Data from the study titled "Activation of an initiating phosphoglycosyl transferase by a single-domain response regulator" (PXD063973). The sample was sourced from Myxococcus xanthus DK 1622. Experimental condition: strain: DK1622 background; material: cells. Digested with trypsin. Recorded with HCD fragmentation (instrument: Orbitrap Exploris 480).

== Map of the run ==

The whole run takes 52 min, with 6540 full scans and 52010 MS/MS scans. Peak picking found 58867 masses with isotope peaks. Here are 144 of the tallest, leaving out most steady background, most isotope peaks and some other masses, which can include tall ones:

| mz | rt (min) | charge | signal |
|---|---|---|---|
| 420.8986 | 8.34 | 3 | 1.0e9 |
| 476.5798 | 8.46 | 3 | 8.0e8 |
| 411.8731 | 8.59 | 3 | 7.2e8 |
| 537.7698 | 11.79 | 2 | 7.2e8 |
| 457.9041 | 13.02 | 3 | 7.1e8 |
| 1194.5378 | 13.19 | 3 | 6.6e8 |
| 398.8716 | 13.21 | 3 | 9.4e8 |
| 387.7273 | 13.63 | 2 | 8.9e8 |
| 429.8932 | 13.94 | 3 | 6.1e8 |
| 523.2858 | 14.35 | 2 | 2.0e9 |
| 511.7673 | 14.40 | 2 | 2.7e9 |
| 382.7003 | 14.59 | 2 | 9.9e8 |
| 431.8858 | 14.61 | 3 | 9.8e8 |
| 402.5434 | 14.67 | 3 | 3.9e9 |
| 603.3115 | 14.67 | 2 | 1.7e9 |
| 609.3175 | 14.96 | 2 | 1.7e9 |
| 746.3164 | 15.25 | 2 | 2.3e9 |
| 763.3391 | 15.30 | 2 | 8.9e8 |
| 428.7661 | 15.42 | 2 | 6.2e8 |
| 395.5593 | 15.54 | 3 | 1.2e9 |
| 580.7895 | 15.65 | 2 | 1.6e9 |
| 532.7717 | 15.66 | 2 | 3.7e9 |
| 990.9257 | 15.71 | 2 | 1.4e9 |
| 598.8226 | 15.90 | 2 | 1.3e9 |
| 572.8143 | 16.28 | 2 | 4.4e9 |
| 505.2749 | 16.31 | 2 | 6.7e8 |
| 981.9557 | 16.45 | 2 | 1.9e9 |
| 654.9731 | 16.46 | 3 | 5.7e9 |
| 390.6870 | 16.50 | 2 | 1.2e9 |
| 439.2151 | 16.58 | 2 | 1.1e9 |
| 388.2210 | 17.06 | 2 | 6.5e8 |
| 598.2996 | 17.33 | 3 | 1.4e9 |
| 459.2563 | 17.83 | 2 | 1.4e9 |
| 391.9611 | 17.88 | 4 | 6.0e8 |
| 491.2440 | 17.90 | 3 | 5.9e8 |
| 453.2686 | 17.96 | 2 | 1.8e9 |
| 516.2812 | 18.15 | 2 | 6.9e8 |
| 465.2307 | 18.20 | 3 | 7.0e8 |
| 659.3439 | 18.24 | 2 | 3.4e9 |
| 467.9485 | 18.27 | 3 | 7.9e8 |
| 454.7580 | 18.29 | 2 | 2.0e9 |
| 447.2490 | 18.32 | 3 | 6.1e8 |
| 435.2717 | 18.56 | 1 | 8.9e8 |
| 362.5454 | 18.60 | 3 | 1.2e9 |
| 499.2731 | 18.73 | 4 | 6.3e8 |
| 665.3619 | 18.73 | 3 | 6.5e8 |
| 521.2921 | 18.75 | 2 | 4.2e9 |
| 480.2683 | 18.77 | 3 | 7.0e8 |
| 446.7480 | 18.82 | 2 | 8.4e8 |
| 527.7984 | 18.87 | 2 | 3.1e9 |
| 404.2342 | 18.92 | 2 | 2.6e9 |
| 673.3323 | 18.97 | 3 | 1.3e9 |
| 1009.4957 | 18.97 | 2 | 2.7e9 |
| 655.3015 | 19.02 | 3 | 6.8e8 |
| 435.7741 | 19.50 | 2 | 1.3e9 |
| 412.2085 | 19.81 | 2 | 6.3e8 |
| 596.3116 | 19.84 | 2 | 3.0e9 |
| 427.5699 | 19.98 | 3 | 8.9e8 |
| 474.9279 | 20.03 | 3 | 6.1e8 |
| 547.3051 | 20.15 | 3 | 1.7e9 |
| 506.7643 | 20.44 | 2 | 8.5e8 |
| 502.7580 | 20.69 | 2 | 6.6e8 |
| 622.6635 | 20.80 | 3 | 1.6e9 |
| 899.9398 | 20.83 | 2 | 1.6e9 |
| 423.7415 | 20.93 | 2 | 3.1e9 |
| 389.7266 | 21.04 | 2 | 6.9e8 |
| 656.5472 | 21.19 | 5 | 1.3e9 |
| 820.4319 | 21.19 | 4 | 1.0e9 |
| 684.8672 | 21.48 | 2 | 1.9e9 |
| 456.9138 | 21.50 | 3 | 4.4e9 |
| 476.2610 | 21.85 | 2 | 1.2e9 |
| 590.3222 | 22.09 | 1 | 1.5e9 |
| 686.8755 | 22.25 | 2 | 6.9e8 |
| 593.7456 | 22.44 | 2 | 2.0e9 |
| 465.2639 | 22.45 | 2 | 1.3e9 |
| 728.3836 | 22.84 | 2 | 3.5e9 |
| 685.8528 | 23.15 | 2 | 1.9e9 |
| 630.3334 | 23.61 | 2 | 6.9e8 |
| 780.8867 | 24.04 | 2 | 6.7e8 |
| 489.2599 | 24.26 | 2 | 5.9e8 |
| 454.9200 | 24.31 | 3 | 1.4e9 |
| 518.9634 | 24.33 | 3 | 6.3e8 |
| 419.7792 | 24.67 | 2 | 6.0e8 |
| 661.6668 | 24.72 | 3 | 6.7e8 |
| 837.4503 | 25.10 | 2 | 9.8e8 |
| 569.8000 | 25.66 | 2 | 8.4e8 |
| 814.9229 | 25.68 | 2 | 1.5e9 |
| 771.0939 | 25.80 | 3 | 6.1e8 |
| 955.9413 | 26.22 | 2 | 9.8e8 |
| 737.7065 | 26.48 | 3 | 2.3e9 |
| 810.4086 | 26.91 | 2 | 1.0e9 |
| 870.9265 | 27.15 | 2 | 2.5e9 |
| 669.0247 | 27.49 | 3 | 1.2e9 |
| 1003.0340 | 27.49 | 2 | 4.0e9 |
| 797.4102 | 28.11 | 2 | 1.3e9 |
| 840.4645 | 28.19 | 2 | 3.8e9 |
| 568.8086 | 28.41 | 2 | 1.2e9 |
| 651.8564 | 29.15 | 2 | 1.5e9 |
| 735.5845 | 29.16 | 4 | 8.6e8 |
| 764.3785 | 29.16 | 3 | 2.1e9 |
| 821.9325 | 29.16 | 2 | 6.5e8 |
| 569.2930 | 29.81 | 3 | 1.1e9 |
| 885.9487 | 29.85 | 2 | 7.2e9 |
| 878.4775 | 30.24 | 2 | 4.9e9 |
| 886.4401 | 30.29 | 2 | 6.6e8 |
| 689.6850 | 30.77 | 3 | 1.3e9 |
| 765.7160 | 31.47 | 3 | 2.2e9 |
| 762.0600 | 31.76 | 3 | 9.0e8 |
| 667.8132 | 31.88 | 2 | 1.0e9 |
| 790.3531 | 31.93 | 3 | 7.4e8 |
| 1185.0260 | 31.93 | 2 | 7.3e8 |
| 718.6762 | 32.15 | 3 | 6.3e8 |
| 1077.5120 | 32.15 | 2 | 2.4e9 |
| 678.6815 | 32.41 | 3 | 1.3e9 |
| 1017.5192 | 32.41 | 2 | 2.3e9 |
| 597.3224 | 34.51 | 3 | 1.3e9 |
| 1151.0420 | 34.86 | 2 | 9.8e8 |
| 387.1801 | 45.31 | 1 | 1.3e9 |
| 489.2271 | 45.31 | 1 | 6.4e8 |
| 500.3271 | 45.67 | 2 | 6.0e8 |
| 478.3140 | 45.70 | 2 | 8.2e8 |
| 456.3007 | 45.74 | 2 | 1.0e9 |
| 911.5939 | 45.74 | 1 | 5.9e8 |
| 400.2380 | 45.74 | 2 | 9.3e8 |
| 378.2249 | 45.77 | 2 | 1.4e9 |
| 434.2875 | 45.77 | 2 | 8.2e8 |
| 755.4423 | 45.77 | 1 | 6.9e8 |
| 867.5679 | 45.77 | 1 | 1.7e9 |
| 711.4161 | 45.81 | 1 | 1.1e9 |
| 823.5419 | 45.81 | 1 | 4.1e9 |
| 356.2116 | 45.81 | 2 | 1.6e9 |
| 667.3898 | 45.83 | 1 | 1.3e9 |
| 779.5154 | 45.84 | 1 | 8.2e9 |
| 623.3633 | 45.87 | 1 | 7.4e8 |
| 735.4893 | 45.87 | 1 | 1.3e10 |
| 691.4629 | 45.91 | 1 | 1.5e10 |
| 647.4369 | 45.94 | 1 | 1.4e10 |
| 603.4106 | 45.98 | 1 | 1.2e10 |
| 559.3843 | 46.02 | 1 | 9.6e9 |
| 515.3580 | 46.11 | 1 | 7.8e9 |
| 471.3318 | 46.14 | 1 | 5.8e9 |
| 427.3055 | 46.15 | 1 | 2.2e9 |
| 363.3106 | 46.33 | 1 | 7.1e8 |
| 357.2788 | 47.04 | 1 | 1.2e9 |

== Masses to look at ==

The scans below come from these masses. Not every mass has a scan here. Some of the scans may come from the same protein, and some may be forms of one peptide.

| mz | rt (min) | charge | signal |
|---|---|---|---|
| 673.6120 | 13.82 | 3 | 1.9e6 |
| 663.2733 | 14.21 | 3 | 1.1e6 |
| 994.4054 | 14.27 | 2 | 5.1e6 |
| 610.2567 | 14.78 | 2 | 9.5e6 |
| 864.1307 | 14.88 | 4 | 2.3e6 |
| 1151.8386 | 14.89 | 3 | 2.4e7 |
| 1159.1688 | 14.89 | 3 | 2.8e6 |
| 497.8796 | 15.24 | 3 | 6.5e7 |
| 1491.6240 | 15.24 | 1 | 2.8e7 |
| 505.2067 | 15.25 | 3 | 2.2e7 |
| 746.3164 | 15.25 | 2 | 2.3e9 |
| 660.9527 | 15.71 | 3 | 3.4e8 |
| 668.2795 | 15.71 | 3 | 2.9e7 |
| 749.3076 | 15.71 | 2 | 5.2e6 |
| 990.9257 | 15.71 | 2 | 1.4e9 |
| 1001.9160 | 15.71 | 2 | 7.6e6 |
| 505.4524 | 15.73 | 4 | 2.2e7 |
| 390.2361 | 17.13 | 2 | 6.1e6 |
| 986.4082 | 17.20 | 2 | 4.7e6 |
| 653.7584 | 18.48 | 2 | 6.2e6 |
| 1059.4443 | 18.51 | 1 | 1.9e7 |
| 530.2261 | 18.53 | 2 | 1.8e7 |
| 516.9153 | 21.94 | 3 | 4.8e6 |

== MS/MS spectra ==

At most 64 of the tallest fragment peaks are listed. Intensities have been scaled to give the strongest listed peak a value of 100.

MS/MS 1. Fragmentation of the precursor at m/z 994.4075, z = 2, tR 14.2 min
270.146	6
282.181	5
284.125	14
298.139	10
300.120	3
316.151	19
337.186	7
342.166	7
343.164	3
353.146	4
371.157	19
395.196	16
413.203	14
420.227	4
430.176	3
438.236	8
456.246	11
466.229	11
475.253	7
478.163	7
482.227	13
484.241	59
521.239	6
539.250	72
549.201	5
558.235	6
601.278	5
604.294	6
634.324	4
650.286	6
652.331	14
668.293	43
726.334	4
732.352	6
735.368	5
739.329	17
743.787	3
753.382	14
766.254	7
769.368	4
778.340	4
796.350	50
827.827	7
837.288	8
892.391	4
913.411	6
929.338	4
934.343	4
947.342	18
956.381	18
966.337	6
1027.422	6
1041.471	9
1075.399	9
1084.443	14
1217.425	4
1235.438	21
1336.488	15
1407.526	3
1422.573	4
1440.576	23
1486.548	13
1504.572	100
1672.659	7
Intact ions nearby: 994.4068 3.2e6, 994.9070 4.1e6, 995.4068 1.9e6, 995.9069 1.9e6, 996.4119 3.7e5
Peak labels: internal PAT at 270.146, internal DPA at 284.125, b3-H2O at 298.139, internal SDP at 300.120, b3 at 316.151, internal PAPA at 337.186, internal SDPA at 371.157, y3 at 395.196, b4 at 413.203, internal PATC(+57.02) at 430.176, internal PAPAT at 438.236, a5 at 456.246, b5-H2O at 466.229, y5-CH4SO at 475.253, y4 at 482.227, b5 at 484.241, y5-H2O at 521.239, y5 at 539.250, internal PATC(+57.02)GA at 558.235, y6-CH4SO at 604.294, b7-H2O at 634.324, y6-H2O at 650.286, b7 at 652.331, y6 at 668.293, y8-CH4SO at 732.352, b8-H2O at 735.368, y7 at 739.329, y15-H2O^2 at 743.787, b8 at 753.382, y8-H2O at 778.340, y8 at 796.350, y17-H2O^2 at 827.827, b9 at 913.411, y9-H2O at 929.338, y9 at 947.342, b11 at 1041.471, y11 at 1075.399, y12-H2O at 1217.425, y12 at 1235.438, y13 at 1336.488, y14 at 1407.526, y15-CH4SO at 1440.576, y15-H2O at 1486.548, y15 at 1504.572, y17 at 1672.659
Possible peptides:
1) ISDPAPATC(+57.02)GAC(+47.98)GAEGSM(+15.99)TK, 90%
Source protein: Regulatory protein, FmdB family (MXAN_3699, Q1D637)

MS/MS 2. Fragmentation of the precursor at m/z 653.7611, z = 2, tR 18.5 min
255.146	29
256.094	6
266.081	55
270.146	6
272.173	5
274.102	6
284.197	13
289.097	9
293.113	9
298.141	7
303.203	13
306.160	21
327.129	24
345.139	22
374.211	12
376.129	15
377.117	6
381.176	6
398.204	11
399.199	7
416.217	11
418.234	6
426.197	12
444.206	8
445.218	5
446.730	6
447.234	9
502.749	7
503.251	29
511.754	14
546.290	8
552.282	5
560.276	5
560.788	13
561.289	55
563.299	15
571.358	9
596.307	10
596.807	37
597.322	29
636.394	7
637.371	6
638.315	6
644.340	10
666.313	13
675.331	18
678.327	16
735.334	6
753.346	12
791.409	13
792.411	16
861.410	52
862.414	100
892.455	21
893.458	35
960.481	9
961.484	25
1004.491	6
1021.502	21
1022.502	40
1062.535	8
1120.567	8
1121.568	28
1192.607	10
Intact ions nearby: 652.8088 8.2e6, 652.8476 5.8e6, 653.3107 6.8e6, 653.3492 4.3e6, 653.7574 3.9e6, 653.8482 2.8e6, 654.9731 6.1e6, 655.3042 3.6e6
Peak labels: y2 at 266.081, b3 at 374.211, y3-H2O at 376.129, y3-NH3 at 377.117, b4 at 503.251, a5 at 638.315, b5 at 666.313, b6-H2O at 735.334, b6 at 753.346
Possible peptides:
1) PIYEYSC(+57.02)QSC(+57.02), 80%
Source protein: Regulatory protein, FmdB family (MXAN_3699, Q1D637), if the peptide is right

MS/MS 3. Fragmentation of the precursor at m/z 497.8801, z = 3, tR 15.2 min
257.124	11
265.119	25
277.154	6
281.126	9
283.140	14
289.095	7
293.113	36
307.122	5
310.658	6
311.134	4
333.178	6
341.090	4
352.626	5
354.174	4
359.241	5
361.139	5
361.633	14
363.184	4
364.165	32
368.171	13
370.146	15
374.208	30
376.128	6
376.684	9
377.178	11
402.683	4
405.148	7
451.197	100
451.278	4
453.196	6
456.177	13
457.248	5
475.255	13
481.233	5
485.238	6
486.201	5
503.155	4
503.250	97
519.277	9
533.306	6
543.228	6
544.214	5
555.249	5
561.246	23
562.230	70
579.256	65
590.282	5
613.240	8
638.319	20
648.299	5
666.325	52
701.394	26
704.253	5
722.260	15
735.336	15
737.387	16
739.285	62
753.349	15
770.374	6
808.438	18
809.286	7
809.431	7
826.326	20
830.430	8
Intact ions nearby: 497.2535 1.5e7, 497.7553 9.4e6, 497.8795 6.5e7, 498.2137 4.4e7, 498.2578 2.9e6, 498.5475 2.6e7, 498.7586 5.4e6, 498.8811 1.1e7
Peak labels: internal YE-CO at 265.119, internal IY at 277.154, y5-H2O^2 at 281.126, internal C(+57.02)Q at 289.095, internal YE at 293.113, y6-H2O^2 at 361.139, y6-NH3^2 at 361.633, y3 at 364.165, y6^2 at 370.146, b3 at 374.208, internal SC(+57.02)Q at 376.128, y7-NH3^2 at 405.148, y4 at 451.197, internal YEY at 456.177, a4 at 475.255, b4-H2O at 485.238, b4 at 503.250, y5-H2O at 561.246, y5-NH3 at 562.230, y5 at 579.256, b5-H2O at 648.299, y6-NH3 at 722.260, b6-H2O at 735.336, y6 at 739.285, b6 at 753.349, y7-NH3 at 809.286, y7 at 826.326
Possible peptides:
1) PIYEYSC(+57.02)QSC(+57.02)GK, 99%
Source protein: Regulatory protein, FmdB family (MXAN_3699, Q1D637)

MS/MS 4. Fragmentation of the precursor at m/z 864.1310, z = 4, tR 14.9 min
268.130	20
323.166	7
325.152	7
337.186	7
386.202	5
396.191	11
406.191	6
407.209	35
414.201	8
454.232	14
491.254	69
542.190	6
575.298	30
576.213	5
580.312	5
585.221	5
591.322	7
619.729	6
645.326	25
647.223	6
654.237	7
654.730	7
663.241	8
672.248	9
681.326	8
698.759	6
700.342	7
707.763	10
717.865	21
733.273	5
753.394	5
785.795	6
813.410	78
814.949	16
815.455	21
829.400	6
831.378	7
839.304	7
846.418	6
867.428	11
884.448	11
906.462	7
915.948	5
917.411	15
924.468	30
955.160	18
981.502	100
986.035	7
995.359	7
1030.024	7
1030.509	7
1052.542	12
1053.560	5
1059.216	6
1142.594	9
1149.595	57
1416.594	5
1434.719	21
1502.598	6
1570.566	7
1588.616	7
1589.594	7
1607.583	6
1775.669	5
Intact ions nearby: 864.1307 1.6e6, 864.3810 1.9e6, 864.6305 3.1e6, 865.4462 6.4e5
Peak labels: y7^2 at 323.166, internal PAPA at 337.186, y4 at 406.191, y9^2 at 407.209, internal PASSA at 414.201, internal PSTPA at 454.232, y11^2 at 491.254, y13^2 at 575.298, y7 at 645.326, b8-H2O at 647.223, y16^2 at 717.865, y17^2 at 753.394, y9 at 813.410, b10 at 839.304, y10-NH3 at 867.428, y10 at 884.448, y21-NH3^2 at 915.948, y21^2 at 924.468, y11 at 981.502, b12-H2O at 995.359, y12 at 1052.542, y13 at 1149.595, y16 at 1434.719
Possible peptides:
1) DGGSSSSSSSSSSSSSASSPASSAPSTPAPAPAPAASGDK, 90%
Source protein: Regulatory protein, FmdB family (MXAN_3699, Q1D637)

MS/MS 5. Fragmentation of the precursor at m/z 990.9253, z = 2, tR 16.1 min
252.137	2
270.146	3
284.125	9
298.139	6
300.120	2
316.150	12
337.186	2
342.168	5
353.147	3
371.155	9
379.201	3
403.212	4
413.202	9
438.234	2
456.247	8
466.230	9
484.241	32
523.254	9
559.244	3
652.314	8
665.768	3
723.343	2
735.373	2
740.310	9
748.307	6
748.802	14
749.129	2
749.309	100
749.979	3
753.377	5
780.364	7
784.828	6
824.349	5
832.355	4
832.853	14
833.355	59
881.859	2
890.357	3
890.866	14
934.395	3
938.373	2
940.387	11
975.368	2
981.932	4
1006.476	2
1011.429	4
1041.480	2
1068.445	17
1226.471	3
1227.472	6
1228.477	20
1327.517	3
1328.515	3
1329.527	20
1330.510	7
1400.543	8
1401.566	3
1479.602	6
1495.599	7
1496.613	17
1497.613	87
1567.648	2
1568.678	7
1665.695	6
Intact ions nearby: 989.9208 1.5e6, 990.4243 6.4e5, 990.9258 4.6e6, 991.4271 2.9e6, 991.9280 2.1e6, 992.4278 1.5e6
Relative to scan 1, the neutral mass is about 6.96 Da lighter. Shared peaks include scan 1's b3, b4, b5, b8 and b11. Shifted by that mass: that scan's y9 to 940.387, y11 to 1068.445, y12 to 1228.477, y13 to 1329.527, y14 to 1400.543.
Peak labels: internal PAT at 270.146, internal DPA at 284.125, b3-H2O at 298.139, internal SDP at 300.120, b3 at 316.150, internal PAPA at 337.186, internal SDPA at 371.155, y3 at 379.201, b4 at 413.202, internal PAPAT at 438.234, a5 at 456.247, y4 at 466.230, b5 at 484.241, y5 at 523.254, y7 at 723.343, b8-H2O at 735.373, y15-H2O^2 at 740.310, y15^2 at 749.309, b8 at 753.377, y8 at 780.364, y16^2 at 784.828, y17-H2O^2 at 824.349, y17^2 at 833.355, y18-H2O^2 at 881.859, y18^2 at 890.866, y19^2 at 934.395, y9 at 940.387, prec-H2O^2 at 981.932, y10 at 1011.429, b11 at 1041.480, y11 at 1068.445, y12 at 1228.477, y13 at 1329.527, y14 at 1400.543, y15-H2O at 1479.602, y15 at 1497.613, y17 at 1665.695
Possible peptides:
1) ISDPAPATC(+57.02)GAC(+57.02)GAEGSMTK, 99%
Source protein: Regulatory protein, FmdB family (MXAN_3699, Q1D637)

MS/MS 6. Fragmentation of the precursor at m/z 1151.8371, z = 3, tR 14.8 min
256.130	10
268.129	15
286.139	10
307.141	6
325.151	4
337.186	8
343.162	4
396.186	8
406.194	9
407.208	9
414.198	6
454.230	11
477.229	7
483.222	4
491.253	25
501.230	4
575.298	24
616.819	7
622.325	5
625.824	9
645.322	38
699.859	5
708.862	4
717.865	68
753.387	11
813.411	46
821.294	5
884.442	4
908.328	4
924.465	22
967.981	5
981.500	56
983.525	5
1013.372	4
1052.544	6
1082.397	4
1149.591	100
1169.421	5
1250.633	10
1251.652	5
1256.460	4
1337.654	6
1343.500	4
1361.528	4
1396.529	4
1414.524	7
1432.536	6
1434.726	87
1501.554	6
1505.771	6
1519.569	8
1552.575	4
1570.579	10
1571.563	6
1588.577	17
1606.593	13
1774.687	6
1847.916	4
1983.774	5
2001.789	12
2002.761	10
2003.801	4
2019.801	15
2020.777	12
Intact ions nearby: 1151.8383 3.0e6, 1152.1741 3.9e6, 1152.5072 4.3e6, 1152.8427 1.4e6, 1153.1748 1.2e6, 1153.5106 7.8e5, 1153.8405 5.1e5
Same neutral mass as scan 4, in a different charge state and at about the same time. The peaks in common include that scan's y11^2, y12, y13, y13^2, y16, y16^2, y17^2 and y21^2.
Peak labels: internal SPA at 256.130, internal PST-H2O at 268.129, internal PST at 286.139, internal PAPA at 337.186, internal ASSP at 343.162, y4 at 406.194, y9^2 at 407.208, internal PASSA at 414.198, internal PSTPA at 454.230, y5 at 477.229, y11^2 at 491.253, y13^2 at 575.298, y14-H2O^2 at 616.819, y14^2 at 625.824, y7 at 645.322, y16-H2O^2 at 708.862, y16^2 at 717.865, y17^2 at 753.387, y9 at 813.411, b10-H2O at 821.294, y10 at 884.442, b11-H2O at 908.328, y21^2 at 924.465, y22^2 at 967.981, y11 at 981.500, b12 at 1013.372, y12 at 1052.544, b13-H2O at 1082.397, y13 at 1149.591, b14-H2O at 1169.421, y14 at 1250.633, b15-H2O at 1256.460, y15 at 1337.654, b16-H2O at 1343.500, b17-H2O at 1414.524, b17 at 1432.536, y16 at 1434.726, b18-H2O at 1501.554, y17 at 1505.771, b18 at 1519.569, b19-H2O at 1588.577, b19 at 1606.593, b21 at 1774.687, y21 at 1847.916, b24-H2O at 2001.789, b24 at 2019.801
Possible peptides:
1) DGGSSSSSSSSSSSSSASSPASSAPSTPAPAPAPAASGDK, 90%
Source protein: Regulatory protein, FmdB family (MXAN_3699, Q1D637)

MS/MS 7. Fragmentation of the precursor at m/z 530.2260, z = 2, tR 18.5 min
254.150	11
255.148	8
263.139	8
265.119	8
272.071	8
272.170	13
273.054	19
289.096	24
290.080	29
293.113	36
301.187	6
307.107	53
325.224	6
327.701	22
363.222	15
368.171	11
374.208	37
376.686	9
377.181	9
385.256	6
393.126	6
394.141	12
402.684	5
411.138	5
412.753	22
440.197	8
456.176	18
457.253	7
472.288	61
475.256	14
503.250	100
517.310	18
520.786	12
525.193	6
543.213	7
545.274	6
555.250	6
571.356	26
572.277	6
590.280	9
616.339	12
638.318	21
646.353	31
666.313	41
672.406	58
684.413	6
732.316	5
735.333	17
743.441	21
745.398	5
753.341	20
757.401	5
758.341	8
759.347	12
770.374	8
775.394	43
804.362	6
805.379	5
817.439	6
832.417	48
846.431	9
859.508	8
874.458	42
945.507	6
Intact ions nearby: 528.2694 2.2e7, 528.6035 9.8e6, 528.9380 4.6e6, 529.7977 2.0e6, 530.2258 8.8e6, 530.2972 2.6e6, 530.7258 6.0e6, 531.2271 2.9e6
Relative to scan 3, the neutral mass is about 432.18 Da lighter. Shared peaks include that scan's b3, b4 and b6. Shifted by that mass: that scan's y6 to 307.107 (y2 here), y7 to 394.141 (y3 here).
Peak labels: y2-H2O at 289.096, y2-NH3 at 290.080, y2 at 307.107, b3 at 374.208, y3 at 394.141, internal YEY at 456.176, a4 at 475.256, b4 at 503.250, internal YEYS at 543.213, a5 at 638.318, b5 at 666.313, b6-H2O at 735.333, b6 at 753.341
Possible peptides:
1) PIYEYSC(+57.02)Q, 90%
Source protein: Regulatory protein, FmdB family (MXAN_3699, Q1D637)

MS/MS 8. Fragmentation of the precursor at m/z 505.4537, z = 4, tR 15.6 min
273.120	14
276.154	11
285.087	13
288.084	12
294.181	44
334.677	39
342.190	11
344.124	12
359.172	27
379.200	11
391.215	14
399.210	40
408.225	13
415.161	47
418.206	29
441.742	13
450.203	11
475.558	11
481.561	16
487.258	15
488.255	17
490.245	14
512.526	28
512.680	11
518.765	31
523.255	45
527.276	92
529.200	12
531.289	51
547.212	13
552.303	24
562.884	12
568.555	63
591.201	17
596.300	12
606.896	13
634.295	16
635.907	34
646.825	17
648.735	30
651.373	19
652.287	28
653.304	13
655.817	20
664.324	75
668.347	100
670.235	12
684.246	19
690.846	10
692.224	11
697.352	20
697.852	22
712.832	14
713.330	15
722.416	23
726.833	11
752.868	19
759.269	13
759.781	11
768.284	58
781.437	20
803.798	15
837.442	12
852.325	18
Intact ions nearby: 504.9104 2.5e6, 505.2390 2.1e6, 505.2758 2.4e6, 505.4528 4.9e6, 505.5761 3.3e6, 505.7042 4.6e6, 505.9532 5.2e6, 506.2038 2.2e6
Peak labels: y3 at 379.200, y5 at 523.255, y13^2 at 684.246, y15-H2O^2 at 759.269, y15-NH3^2 at 759.781, y15^2 at 768.284, y16^2 at 803.798, y17^2 at 852.325
Possible peptides:
1) ISDPAPATC(+57.02)GAC(+57.02)GAEGSMTK with a calcium ion in place of two protons (+37.947 Da); the site is not settled, 40%
Source protein: Regulatory protein, FmdB family (MXAN_3699, Q1D637), if the peptide is right

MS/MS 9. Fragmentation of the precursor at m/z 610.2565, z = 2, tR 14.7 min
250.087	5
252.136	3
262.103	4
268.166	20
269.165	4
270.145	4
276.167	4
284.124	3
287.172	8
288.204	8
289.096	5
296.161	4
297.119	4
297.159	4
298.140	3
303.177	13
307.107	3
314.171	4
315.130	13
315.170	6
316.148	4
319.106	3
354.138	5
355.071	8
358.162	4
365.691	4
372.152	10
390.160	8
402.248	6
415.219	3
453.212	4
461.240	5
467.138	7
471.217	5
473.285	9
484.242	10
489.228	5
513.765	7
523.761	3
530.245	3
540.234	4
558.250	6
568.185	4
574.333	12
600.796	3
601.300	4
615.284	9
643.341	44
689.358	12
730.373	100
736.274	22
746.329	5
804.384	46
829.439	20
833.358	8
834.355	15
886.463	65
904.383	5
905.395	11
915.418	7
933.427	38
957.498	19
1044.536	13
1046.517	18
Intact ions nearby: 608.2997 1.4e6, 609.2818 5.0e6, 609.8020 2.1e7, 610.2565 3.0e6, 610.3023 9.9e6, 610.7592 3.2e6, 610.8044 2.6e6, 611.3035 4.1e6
Compared with scan 5, this peptide measures about 761.34 Da lighter. Shared peaks include scan 5's b3 and b5. Shifted by that mass: scan 5's y10 to 250.087 (y2 here), y11 to 307.107 (y3 here), y12 to 467.138 (y4 here), y13 to 568.185 (y5 here), y15 to 736.274 (y7 here).
Peak labels: y2 at 250.087, y3-H2O at 289.096, b3-H2O at 298.140, y3 at 307.107, b3 at 316.148, y4 at 467.138, b5 at 484.242, y5 at 568.185, y7 at 736.274
Possible peptides:
1) ISDPAPATC(+57.02)GAC(+57.02), 90%
Source protein: Regulatory protein, FmdB family (MXAN_3699, Q1D637)

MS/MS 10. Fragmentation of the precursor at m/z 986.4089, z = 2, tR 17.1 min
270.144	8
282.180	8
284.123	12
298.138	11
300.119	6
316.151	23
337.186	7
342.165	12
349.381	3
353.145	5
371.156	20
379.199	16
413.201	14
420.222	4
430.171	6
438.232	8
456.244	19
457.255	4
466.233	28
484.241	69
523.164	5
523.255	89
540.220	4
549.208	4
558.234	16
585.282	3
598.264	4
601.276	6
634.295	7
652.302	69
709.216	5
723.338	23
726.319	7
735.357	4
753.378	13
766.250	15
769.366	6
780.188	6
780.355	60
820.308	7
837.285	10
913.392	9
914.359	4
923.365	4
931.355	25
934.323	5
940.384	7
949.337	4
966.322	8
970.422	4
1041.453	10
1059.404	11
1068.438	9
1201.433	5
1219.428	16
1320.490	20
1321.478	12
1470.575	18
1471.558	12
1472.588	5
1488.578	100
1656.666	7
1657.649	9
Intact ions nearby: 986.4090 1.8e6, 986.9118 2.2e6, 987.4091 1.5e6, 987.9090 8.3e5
Relative to scan 5, this peptide measures about 9.03 Da lighter. Shared peaks include scan 5's b4, b5, b8, y3, y4, y5, y7 and y8. Moved by the same mass: scan 5's y9 to 931.355, y11 to 1059.404, y12 to 1219.428, y13 to 1320.490, y15 to 1488.578.
Peak labels: internal PAT at 270.144, internal DPA at 284.123, b3-H2O at 298.138, internal SDP at 300.119, b3 at 316.151, internal PAPA at 337.186, internal SDPA at 371.156, y3 at 379.199, b4 at 413.201, internal PAPAT at 438.232, a5 at 456.244, y4 at 466.233, b5 at 484.241, y5 at 523.255, internal PATC(+57.02)GA at 558.234, internal PAPATC(+57.02) at 598.264, y6-H2O at 634.295, y6 at 652.302, y7 at 723.338, b8-H2O at 735.357, b8 at 753.378, y8 at 780.355, y17-NH3^2 at 820.308, b9 at 913.392, y9 at 931.355, b10 at 970.422, b11 at 1041.453, y11 at 1059.404, y12-H2O at 1201.433, y12 at 1219.428, y13 at 1320.490, y15-H2O at 1470.575, y15-NH3 at 1471.558, y15 at 1488.578, y17 at 1656.666
Possible peptides:
1) ISDPAPATC(+57.02)GAC(+47.98)GAEGSMTK, 90%
Source protein: Regulatory protein, FmdB family (MXAN_3699, Q1D637)

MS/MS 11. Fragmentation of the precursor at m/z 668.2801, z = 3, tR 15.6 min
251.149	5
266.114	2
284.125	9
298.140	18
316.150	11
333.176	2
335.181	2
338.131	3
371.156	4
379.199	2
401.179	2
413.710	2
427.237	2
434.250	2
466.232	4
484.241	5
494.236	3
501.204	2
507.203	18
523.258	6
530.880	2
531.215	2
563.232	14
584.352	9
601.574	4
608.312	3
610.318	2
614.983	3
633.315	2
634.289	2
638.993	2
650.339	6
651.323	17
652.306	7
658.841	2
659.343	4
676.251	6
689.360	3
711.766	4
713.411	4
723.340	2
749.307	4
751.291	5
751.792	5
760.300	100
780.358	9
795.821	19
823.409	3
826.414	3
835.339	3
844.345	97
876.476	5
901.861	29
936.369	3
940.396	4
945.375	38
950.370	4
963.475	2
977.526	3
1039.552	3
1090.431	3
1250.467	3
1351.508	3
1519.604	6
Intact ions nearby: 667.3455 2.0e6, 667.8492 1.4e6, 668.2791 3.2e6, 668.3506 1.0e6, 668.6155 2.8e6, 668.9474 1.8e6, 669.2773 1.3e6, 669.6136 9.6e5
Peak labels: none
Possible peptides: unassigned

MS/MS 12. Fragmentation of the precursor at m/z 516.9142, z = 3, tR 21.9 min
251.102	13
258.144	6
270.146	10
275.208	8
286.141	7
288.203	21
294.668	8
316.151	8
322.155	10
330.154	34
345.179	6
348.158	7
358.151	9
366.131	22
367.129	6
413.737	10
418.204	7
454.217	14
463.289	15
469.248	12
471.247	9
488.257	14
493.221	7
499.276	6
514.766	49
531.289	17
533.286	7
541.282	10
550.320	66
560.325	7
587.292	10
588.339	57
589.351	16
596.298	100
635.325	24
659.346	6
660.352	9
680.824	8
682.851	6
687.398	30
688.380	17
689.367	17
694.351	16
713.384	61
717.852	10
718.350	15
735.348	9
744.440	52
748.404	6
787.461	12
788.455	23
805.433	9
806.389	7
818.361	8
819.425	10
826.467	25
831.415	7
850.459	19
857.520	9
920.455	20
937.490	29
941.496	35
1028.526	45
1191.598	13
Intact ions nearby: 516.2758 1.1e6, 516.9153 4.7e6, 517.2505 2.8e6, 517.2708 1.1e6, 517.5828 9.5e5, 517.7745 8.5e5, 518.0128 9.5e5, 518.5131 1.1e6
Peak labels: internal YS at 251.102, y2 at 275.208, internal SDL at 316.151, a4 at 330.154, b4 at 358.151, internal YSD at 366.131, y7^2 at 413.737, y4 at 463.289, y8^2 at 471.247, y9^2 at 514.766, y5 at 550.320, y10-H2O^2 at 587.292, y10^2 at 596.298, y11-NH3^2 at 680.824, y6 at 713.384, y12^2 at 717.852, y12^2 iso1 at 718.350, y7 at 826.467, y8 at 941.496, y9 at 1028.526, y10 at 1191.598
Possible peptides:
1) GGGWYSDLYSSTKK, 99%
Source protein: Regulatory protein, FmdB family (MXAN_3699, Q1D637)

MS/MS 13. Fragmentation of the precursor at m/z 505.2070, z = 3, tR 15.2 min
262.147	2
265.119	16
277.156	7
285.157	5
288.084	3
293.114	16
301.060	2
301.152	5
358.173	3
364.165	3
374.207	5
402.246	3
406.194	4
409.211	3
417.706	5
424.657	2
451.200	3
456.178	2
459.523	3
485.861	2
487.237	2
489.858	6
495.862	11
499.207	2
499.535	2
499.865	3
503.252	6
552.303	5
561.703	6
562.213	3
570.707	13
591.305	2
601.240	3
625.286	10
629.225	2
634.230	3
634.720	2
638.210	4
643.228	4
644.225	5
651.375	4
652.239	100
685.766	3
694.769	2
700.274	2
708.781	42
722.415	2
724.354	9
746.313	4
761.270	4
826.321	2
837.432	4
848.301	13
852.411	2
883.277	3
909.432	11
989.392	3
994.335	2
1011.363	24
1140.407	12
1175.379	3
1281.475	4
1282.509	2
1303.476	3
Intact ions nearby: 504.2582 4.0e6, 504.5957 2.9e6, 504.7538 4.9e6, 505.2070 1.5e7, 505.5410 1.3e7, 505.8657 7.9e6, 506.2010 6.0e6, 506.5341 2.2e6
Peak labels: none
Possible peptides: unassigned

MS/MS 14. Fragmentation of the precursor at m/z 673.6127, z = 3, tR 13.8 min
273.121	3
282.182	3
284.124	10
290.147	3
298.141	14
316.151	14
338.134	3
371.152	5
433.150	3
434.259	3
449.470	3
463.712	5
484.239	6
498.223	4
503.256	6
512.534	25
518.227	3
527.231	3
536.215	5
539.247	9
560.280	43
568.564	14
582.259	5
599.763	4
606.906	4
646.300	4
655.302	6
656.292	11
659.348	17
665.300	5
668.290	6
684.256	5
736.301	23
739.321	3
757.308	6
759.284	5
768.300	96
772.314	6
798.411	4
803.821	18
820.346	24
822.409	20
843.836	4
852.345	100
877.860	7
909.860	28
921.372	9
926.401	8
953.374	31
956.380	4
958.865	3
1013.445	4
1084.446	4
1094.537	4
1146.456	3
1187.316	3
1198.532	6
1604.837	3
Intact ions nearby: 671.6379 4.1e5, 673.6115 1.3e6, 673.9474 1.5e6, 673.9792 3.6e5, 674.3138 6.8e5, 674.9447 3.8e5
Peak labels: none
Possible peptides: unidentified

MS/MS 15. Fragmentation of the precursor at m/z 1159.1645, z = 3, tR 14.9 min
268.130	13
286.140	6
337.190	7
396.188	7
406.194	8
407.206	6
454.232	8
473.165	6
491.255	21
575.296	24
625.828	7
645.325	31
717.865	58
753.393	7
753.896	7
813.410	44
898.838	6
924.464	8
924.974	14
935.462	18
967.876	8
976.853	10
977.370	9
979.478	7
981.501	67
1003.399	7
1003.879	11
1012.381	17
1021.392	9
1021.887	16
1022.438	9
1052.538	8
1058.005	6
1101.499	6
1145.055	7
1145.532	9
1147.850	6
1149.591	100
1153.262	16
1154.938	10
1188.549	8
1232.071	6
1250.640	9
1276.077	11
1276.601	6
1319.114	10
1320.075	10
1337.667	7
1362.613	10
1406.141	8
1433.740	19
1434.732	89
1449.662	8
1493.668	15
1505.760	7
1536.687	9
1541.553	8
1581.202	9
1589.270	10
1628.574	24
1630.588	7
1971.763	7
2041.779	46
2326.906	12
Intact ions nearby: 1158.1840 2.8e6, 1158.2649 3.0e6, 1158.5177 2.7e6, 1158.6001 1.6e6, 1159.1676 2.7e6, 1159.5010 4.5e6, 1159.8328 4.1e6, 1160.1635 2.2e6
Peak labels: none
Possible peptides: not identified

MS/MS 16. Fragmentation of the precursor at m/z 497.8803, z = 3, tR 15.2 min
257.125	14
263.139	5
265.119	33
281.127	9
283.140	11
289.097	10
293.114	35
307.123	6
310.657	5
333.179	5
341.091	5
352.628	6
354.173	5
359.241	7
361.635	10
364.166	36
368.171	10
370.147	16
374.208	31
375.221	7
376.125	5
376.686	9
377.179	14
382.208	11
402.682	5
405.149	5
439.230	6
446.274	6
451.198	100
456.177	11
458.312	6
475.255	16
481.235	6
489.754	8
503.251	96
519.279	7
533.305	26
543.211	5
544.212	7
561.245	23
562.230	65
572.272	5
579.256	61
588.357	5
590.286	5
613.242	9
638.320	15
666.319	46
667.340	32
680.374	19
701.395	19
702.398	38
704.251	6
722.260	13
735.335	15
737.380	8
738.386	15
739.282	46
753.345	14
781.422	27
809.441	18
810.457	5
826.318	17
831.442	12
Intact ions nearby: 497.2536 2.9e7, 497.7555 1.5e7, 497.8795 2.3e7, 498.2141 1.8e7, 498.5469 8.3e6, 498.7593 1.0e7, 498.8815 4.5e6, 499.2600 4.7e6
The same precursor as scan 3 and at about the same time. The peaks in common include that scan's b4, b6, y3, y4, y5, y6, y6^2 and y7.
Peak labels: internal YE-CO at 265.119, y5-H2O^2 at 281.127, internal C(+57.02)Q at 289.097, internal YE at 293.114, y6-NH3^2 at 361.635, y3 at 364.166, y6^2 at 370.147, b3 at 374.208, y7-NH3^2 at 405.149, y4 at 451.198, internal YEY at 456.177, a4 at 475.255, b4 at 503.251, internal YEYS at 543.211, y5-H2O at 561.245, y5-NH3 at 562.230, y5 at 579.256, a5 at 638.320, b5 at 666.319, y6-NH3 at 722.260, b6-H2O at 735.335, y6 at 739.282, b6 at 753.345, y7 at 826.318
Possible peptides:
1) PIYEYSC(+57.02)QSC(+57.02)GK, 99%
Source protein: Regulatory protein, FmdB family (MXAN_3699, Q1D637)
Another precursor seems to contribute: TNTFSAVTR (2+, m/z 498.76): y4 at 446.274, y5 at 533.305, y6 at 680.374, y7 at 781.422

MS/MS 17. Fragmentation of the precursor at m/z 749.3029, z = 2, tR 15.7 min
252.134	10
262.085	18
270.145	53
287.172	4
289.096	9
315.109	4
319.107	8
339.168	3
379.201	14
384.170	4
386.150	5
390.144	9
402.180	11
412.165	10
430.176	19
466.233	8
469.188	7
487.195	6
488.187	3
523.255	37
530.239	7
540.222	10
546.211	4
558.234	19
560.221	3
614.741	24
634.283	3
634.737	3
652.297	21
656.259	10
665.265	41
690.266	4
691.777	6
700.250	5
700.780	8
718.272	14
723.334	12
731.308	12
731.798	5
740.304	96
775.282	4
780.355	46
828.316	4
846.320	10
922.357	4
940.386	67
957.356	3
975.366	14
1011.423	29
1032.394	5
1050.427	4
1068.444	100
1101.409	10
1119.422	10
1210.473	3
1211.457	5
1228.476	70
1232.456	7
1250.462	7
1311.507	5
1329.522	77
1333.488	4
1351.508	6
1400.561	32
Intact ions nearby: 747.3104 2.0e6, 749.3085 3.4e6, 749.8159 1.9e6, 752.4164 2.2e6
Against scan 5, the neutral mass is about 483.24 Da lighter. The two peak together, so the shorter may have broken off the longer in the ion source. Shared peaks include scan 5's y7, y8, y9, y10, y11, y12, y13 and y14. Moved by the same mass: scan 5's b11 to 558.234 (b6 here).
Peak labels: b3-H2O at 252.134, internal TC(+57.02) at 262.085, b3 at 270.145, internal C(+57.02)GA at 289.096, internal TC(+57.02)G at 319.107, y3 at 379.201, internal ATC(+57.02)G at 390.144, a4 at 402.180, b4-H2O at 412.165, b4 at 430.176, y4 at 466.233, b5-H2O at 469.188, b5 at 487.195, y5 at 523.255, a6 at 530.239, b6-H2O at 540.222, b6 at 558.234, y12^2 at 614.741, y6-H2O at 634.283, y6 at 652.297, y13-H2O^2 at 656.259, y13^2 at 665.265, y14-H2O^2 at 691.777, b7-H2O at 700.250, y14^2 at 700.780, y7 at 723.334, prec-H2O^2 at 740.304, b8 at 775.282, y8 at 780.355, b9-H2O at 828.316, b9 at 846.320, y9 at 940.386, b10-H2O at 957.356, b10 at 975.366, y10 at 1011.423, b11 at 1032.394, y11-H2O at 1050.427, y11 at 1068.444, b12-H2O at 1101.409, b12 at 1119.422, y12-H2O at 1210.473, y12-NH3 at 1211.457, y12 at 1228.476, b13-H2O at 1232.456, b13 at 1250.462, y13-H2O at 1311.507, y13 at 1329.522, b14-H2O at 1333.488, b14 at 1351.508, y14 at 1400.561
Possible peptides:
1) PATC(+57.02)GAC(+57.02)GAEGSMTK, 90%
Source protein: Regulatory protein, FmdB family (MXAN_3699, Q1D637)

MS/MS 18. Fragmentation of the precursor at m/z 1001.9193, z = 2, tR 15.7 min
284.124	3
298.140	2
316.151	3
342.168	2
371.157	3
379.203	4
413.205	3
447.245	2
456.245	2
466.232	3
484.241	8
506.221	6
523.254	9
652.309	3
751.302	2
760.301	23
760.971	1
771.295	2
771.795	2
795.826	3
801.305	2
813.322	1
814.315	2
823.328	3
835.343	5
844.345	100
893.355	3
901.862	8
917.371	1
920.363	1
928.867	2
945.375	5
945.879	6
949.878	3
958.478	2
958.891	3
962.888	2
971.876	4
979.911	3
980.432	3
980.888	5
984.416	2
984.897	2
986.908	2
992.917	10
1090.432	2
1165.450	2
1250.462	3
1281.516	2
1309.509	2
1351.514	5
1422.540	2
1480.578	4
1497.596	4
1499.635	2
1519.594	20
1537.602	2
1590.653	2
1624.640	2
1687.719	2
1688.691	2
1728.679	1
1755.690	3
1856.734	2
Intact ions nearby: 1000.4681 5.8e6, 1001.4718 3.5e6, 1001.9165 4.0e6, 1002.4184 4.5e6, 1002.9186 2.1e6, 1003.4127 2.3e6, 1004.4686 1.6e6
Against scan 5, this peptide measures about 21.99 Da heavier. Shared peaks include that scan's b3, b4, b5, y3, y4 and y5. Moved by the same mass: scan 5's y11 to 1090.432, y12 to 1250.462, y13 to 1351.514, y14 to 1422.540, y15 to 1519.594.
Peak labels: internal DPA at 284.124, b3-H2O at 298.140, b3 at 316.151, internal SDPA at 371.157, y3 at 379.203, b4 at 413.205, a5 at 456.245, y4 at 466.232, b5 at 484.241, y5-NH3 at 506.221, y5 at 523.254, y15-H2O^2 at 751.302, y15^2 at 760.301, y16^2 at 795.826, y17-H2O^2 at 835.343, y17^2 at 844.345, y18-NH3^2 at 893.355, y18^2 at 901.862, y19^2 at 945.375, y19^2 iso1 at 945.879, prec-H2O^2 at 992.917, y11 at 1090.432, y12 at 1250.462, y13 at 1351.514, y14 at 1422.540, b15 at 1480.578, y15 at 1519.594, b16 at 1537.602, y16 at 1590.653, b17 at 1624.640, b18 at 1755.690, b19 at 1856.734
Possible peptides:
1) ISDPAPATC(+57.02)GAC(+57.02)GAEGSMTK with a sodium ion in place of a proton (+21.982 Da) (unlocalised), 90%
Source protein: Regulatory protein, FmdB family (MXAN_3699, Q1D637)

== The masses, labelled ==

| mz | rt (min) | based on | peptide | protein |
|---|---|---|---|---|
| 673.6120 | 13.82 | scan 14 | not assigned | - |
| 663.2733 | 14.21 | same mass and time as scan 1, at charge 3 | ISDPAPATC(+57.02)GAC(+47.98)GAEGSM(+15.99)TK | Regulatory protein, FmdB family (Q1D637) |
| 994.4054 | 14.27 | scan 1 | ISDPAPATC(+57.02)GAC(+47.98)GAEGSM(+15.99)TK | Regulatory protein, FmdB family (Q1D637) |
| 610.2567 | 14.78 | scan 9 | ISDPAPATC(+57.02)GAC(+57.02) | Regulatory protein, FmdB family (Q1D637) |
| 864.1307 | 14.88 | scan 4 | DGGSSSSSSSSSSSSSASSPASSAPSTPAPAPAPAASGDK | Regulatory protein, FmdB family (Q1D637) |
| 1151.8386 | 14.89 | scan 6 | DGGSSSSSSSSSSSSSASSPASSAPSTPAPAPAPAASGDK | Regulatory protein, FmdB family (Q1D637) |
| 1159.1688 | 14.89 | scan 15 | not assigned | - |
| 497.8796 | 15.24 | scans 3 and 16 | PIYEYSC(+57.02)QSC(+57.02)GK | Regulatory protein, FmdB family (Q1D637) |
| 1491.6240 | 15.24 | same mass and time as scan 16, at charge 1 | PIYEYSC(+57.02)QSC(+57.02)GK | Regulatory protein, FmdB family (Q1D637) |
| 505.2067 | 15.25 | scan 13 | not assigned | - |
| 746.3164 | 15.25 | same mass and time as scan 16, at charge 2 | PIYEYSC(+57.02)QSC(+57.02)GK | Regulatory protein, FmdB family (Q1D637) |
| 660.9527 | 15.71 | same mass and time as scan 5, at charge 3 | ISDPAPATC(+57.02)GAC(+57.02)GAEGSMTK | Regulatory protein, FmdB family (Q1D637) |
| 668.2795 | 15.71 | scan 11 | not assigned | - |
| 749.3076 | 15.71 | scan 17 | PATC(+57.02)GAC(+57.02)GAEGSMTK | Regulatory protein, FmdB family (Q1D637) |
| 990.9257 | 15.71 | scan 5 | ISDPAPATC(+57.02)GAC(+57.02)GAEGSMTK | Regulatory protein, FmdB family (Q1D637) |
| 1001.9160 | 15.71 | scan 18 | ISDPAPATC(+57.02)GAC(+57.02)GAEGSMTK and a sodium ion in place of a proton (+21.982 Da), position not fixed by the fragments | Regulatory protein, FmdB family (Q1D637) |
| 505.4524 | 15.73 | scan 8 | ISDPAPATC(+57.02)GAC(+57.02)GAEGSMTK with a calcium ion in place of two protons (+37.947 Da); the site is not settled (only a guess) | Regulatory protein, FmdB family (Q1D637), if the peptide is right |
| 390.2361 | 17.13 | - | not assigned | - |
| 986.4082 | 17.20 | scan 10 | ISDPAPATC(+57.02)GAC(+47.98)GAEGSMTK | Regulatory protein, FmdB family (Q1D637) |
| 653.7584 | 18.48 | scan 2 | PIYEYSC(+57.02)QSC(+57.02) (uncertain) | Regulatory protein, FmdB family (Q1D637), if the peptide is right |
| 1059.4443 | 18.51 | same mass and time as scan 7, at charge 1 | PIYEYSC(+57.02)Q | Regulatory protein, FmdB family (Q1D637) |
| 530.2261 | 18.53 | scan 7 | PIYEYSC(+57.02)Q | Regulatory protein, FmdB family (Q1D637) |
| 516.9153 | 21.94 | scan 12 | GGGWYSDLYSSTKK | Regulatory protein, FmdB family (Q1D637) |

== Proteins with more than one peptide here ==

- Scans 1, 3, 4, 5, 6, 7, 9, 10, 12, 16, 17 and 18: 7 peptides of Regulatory protein, FmdB family (MXAN_3699, Q1D637). These scans cover residues 2-13, 21-40 and 51-104 of its 105 residues. Scans 2 and 8 may belong here too.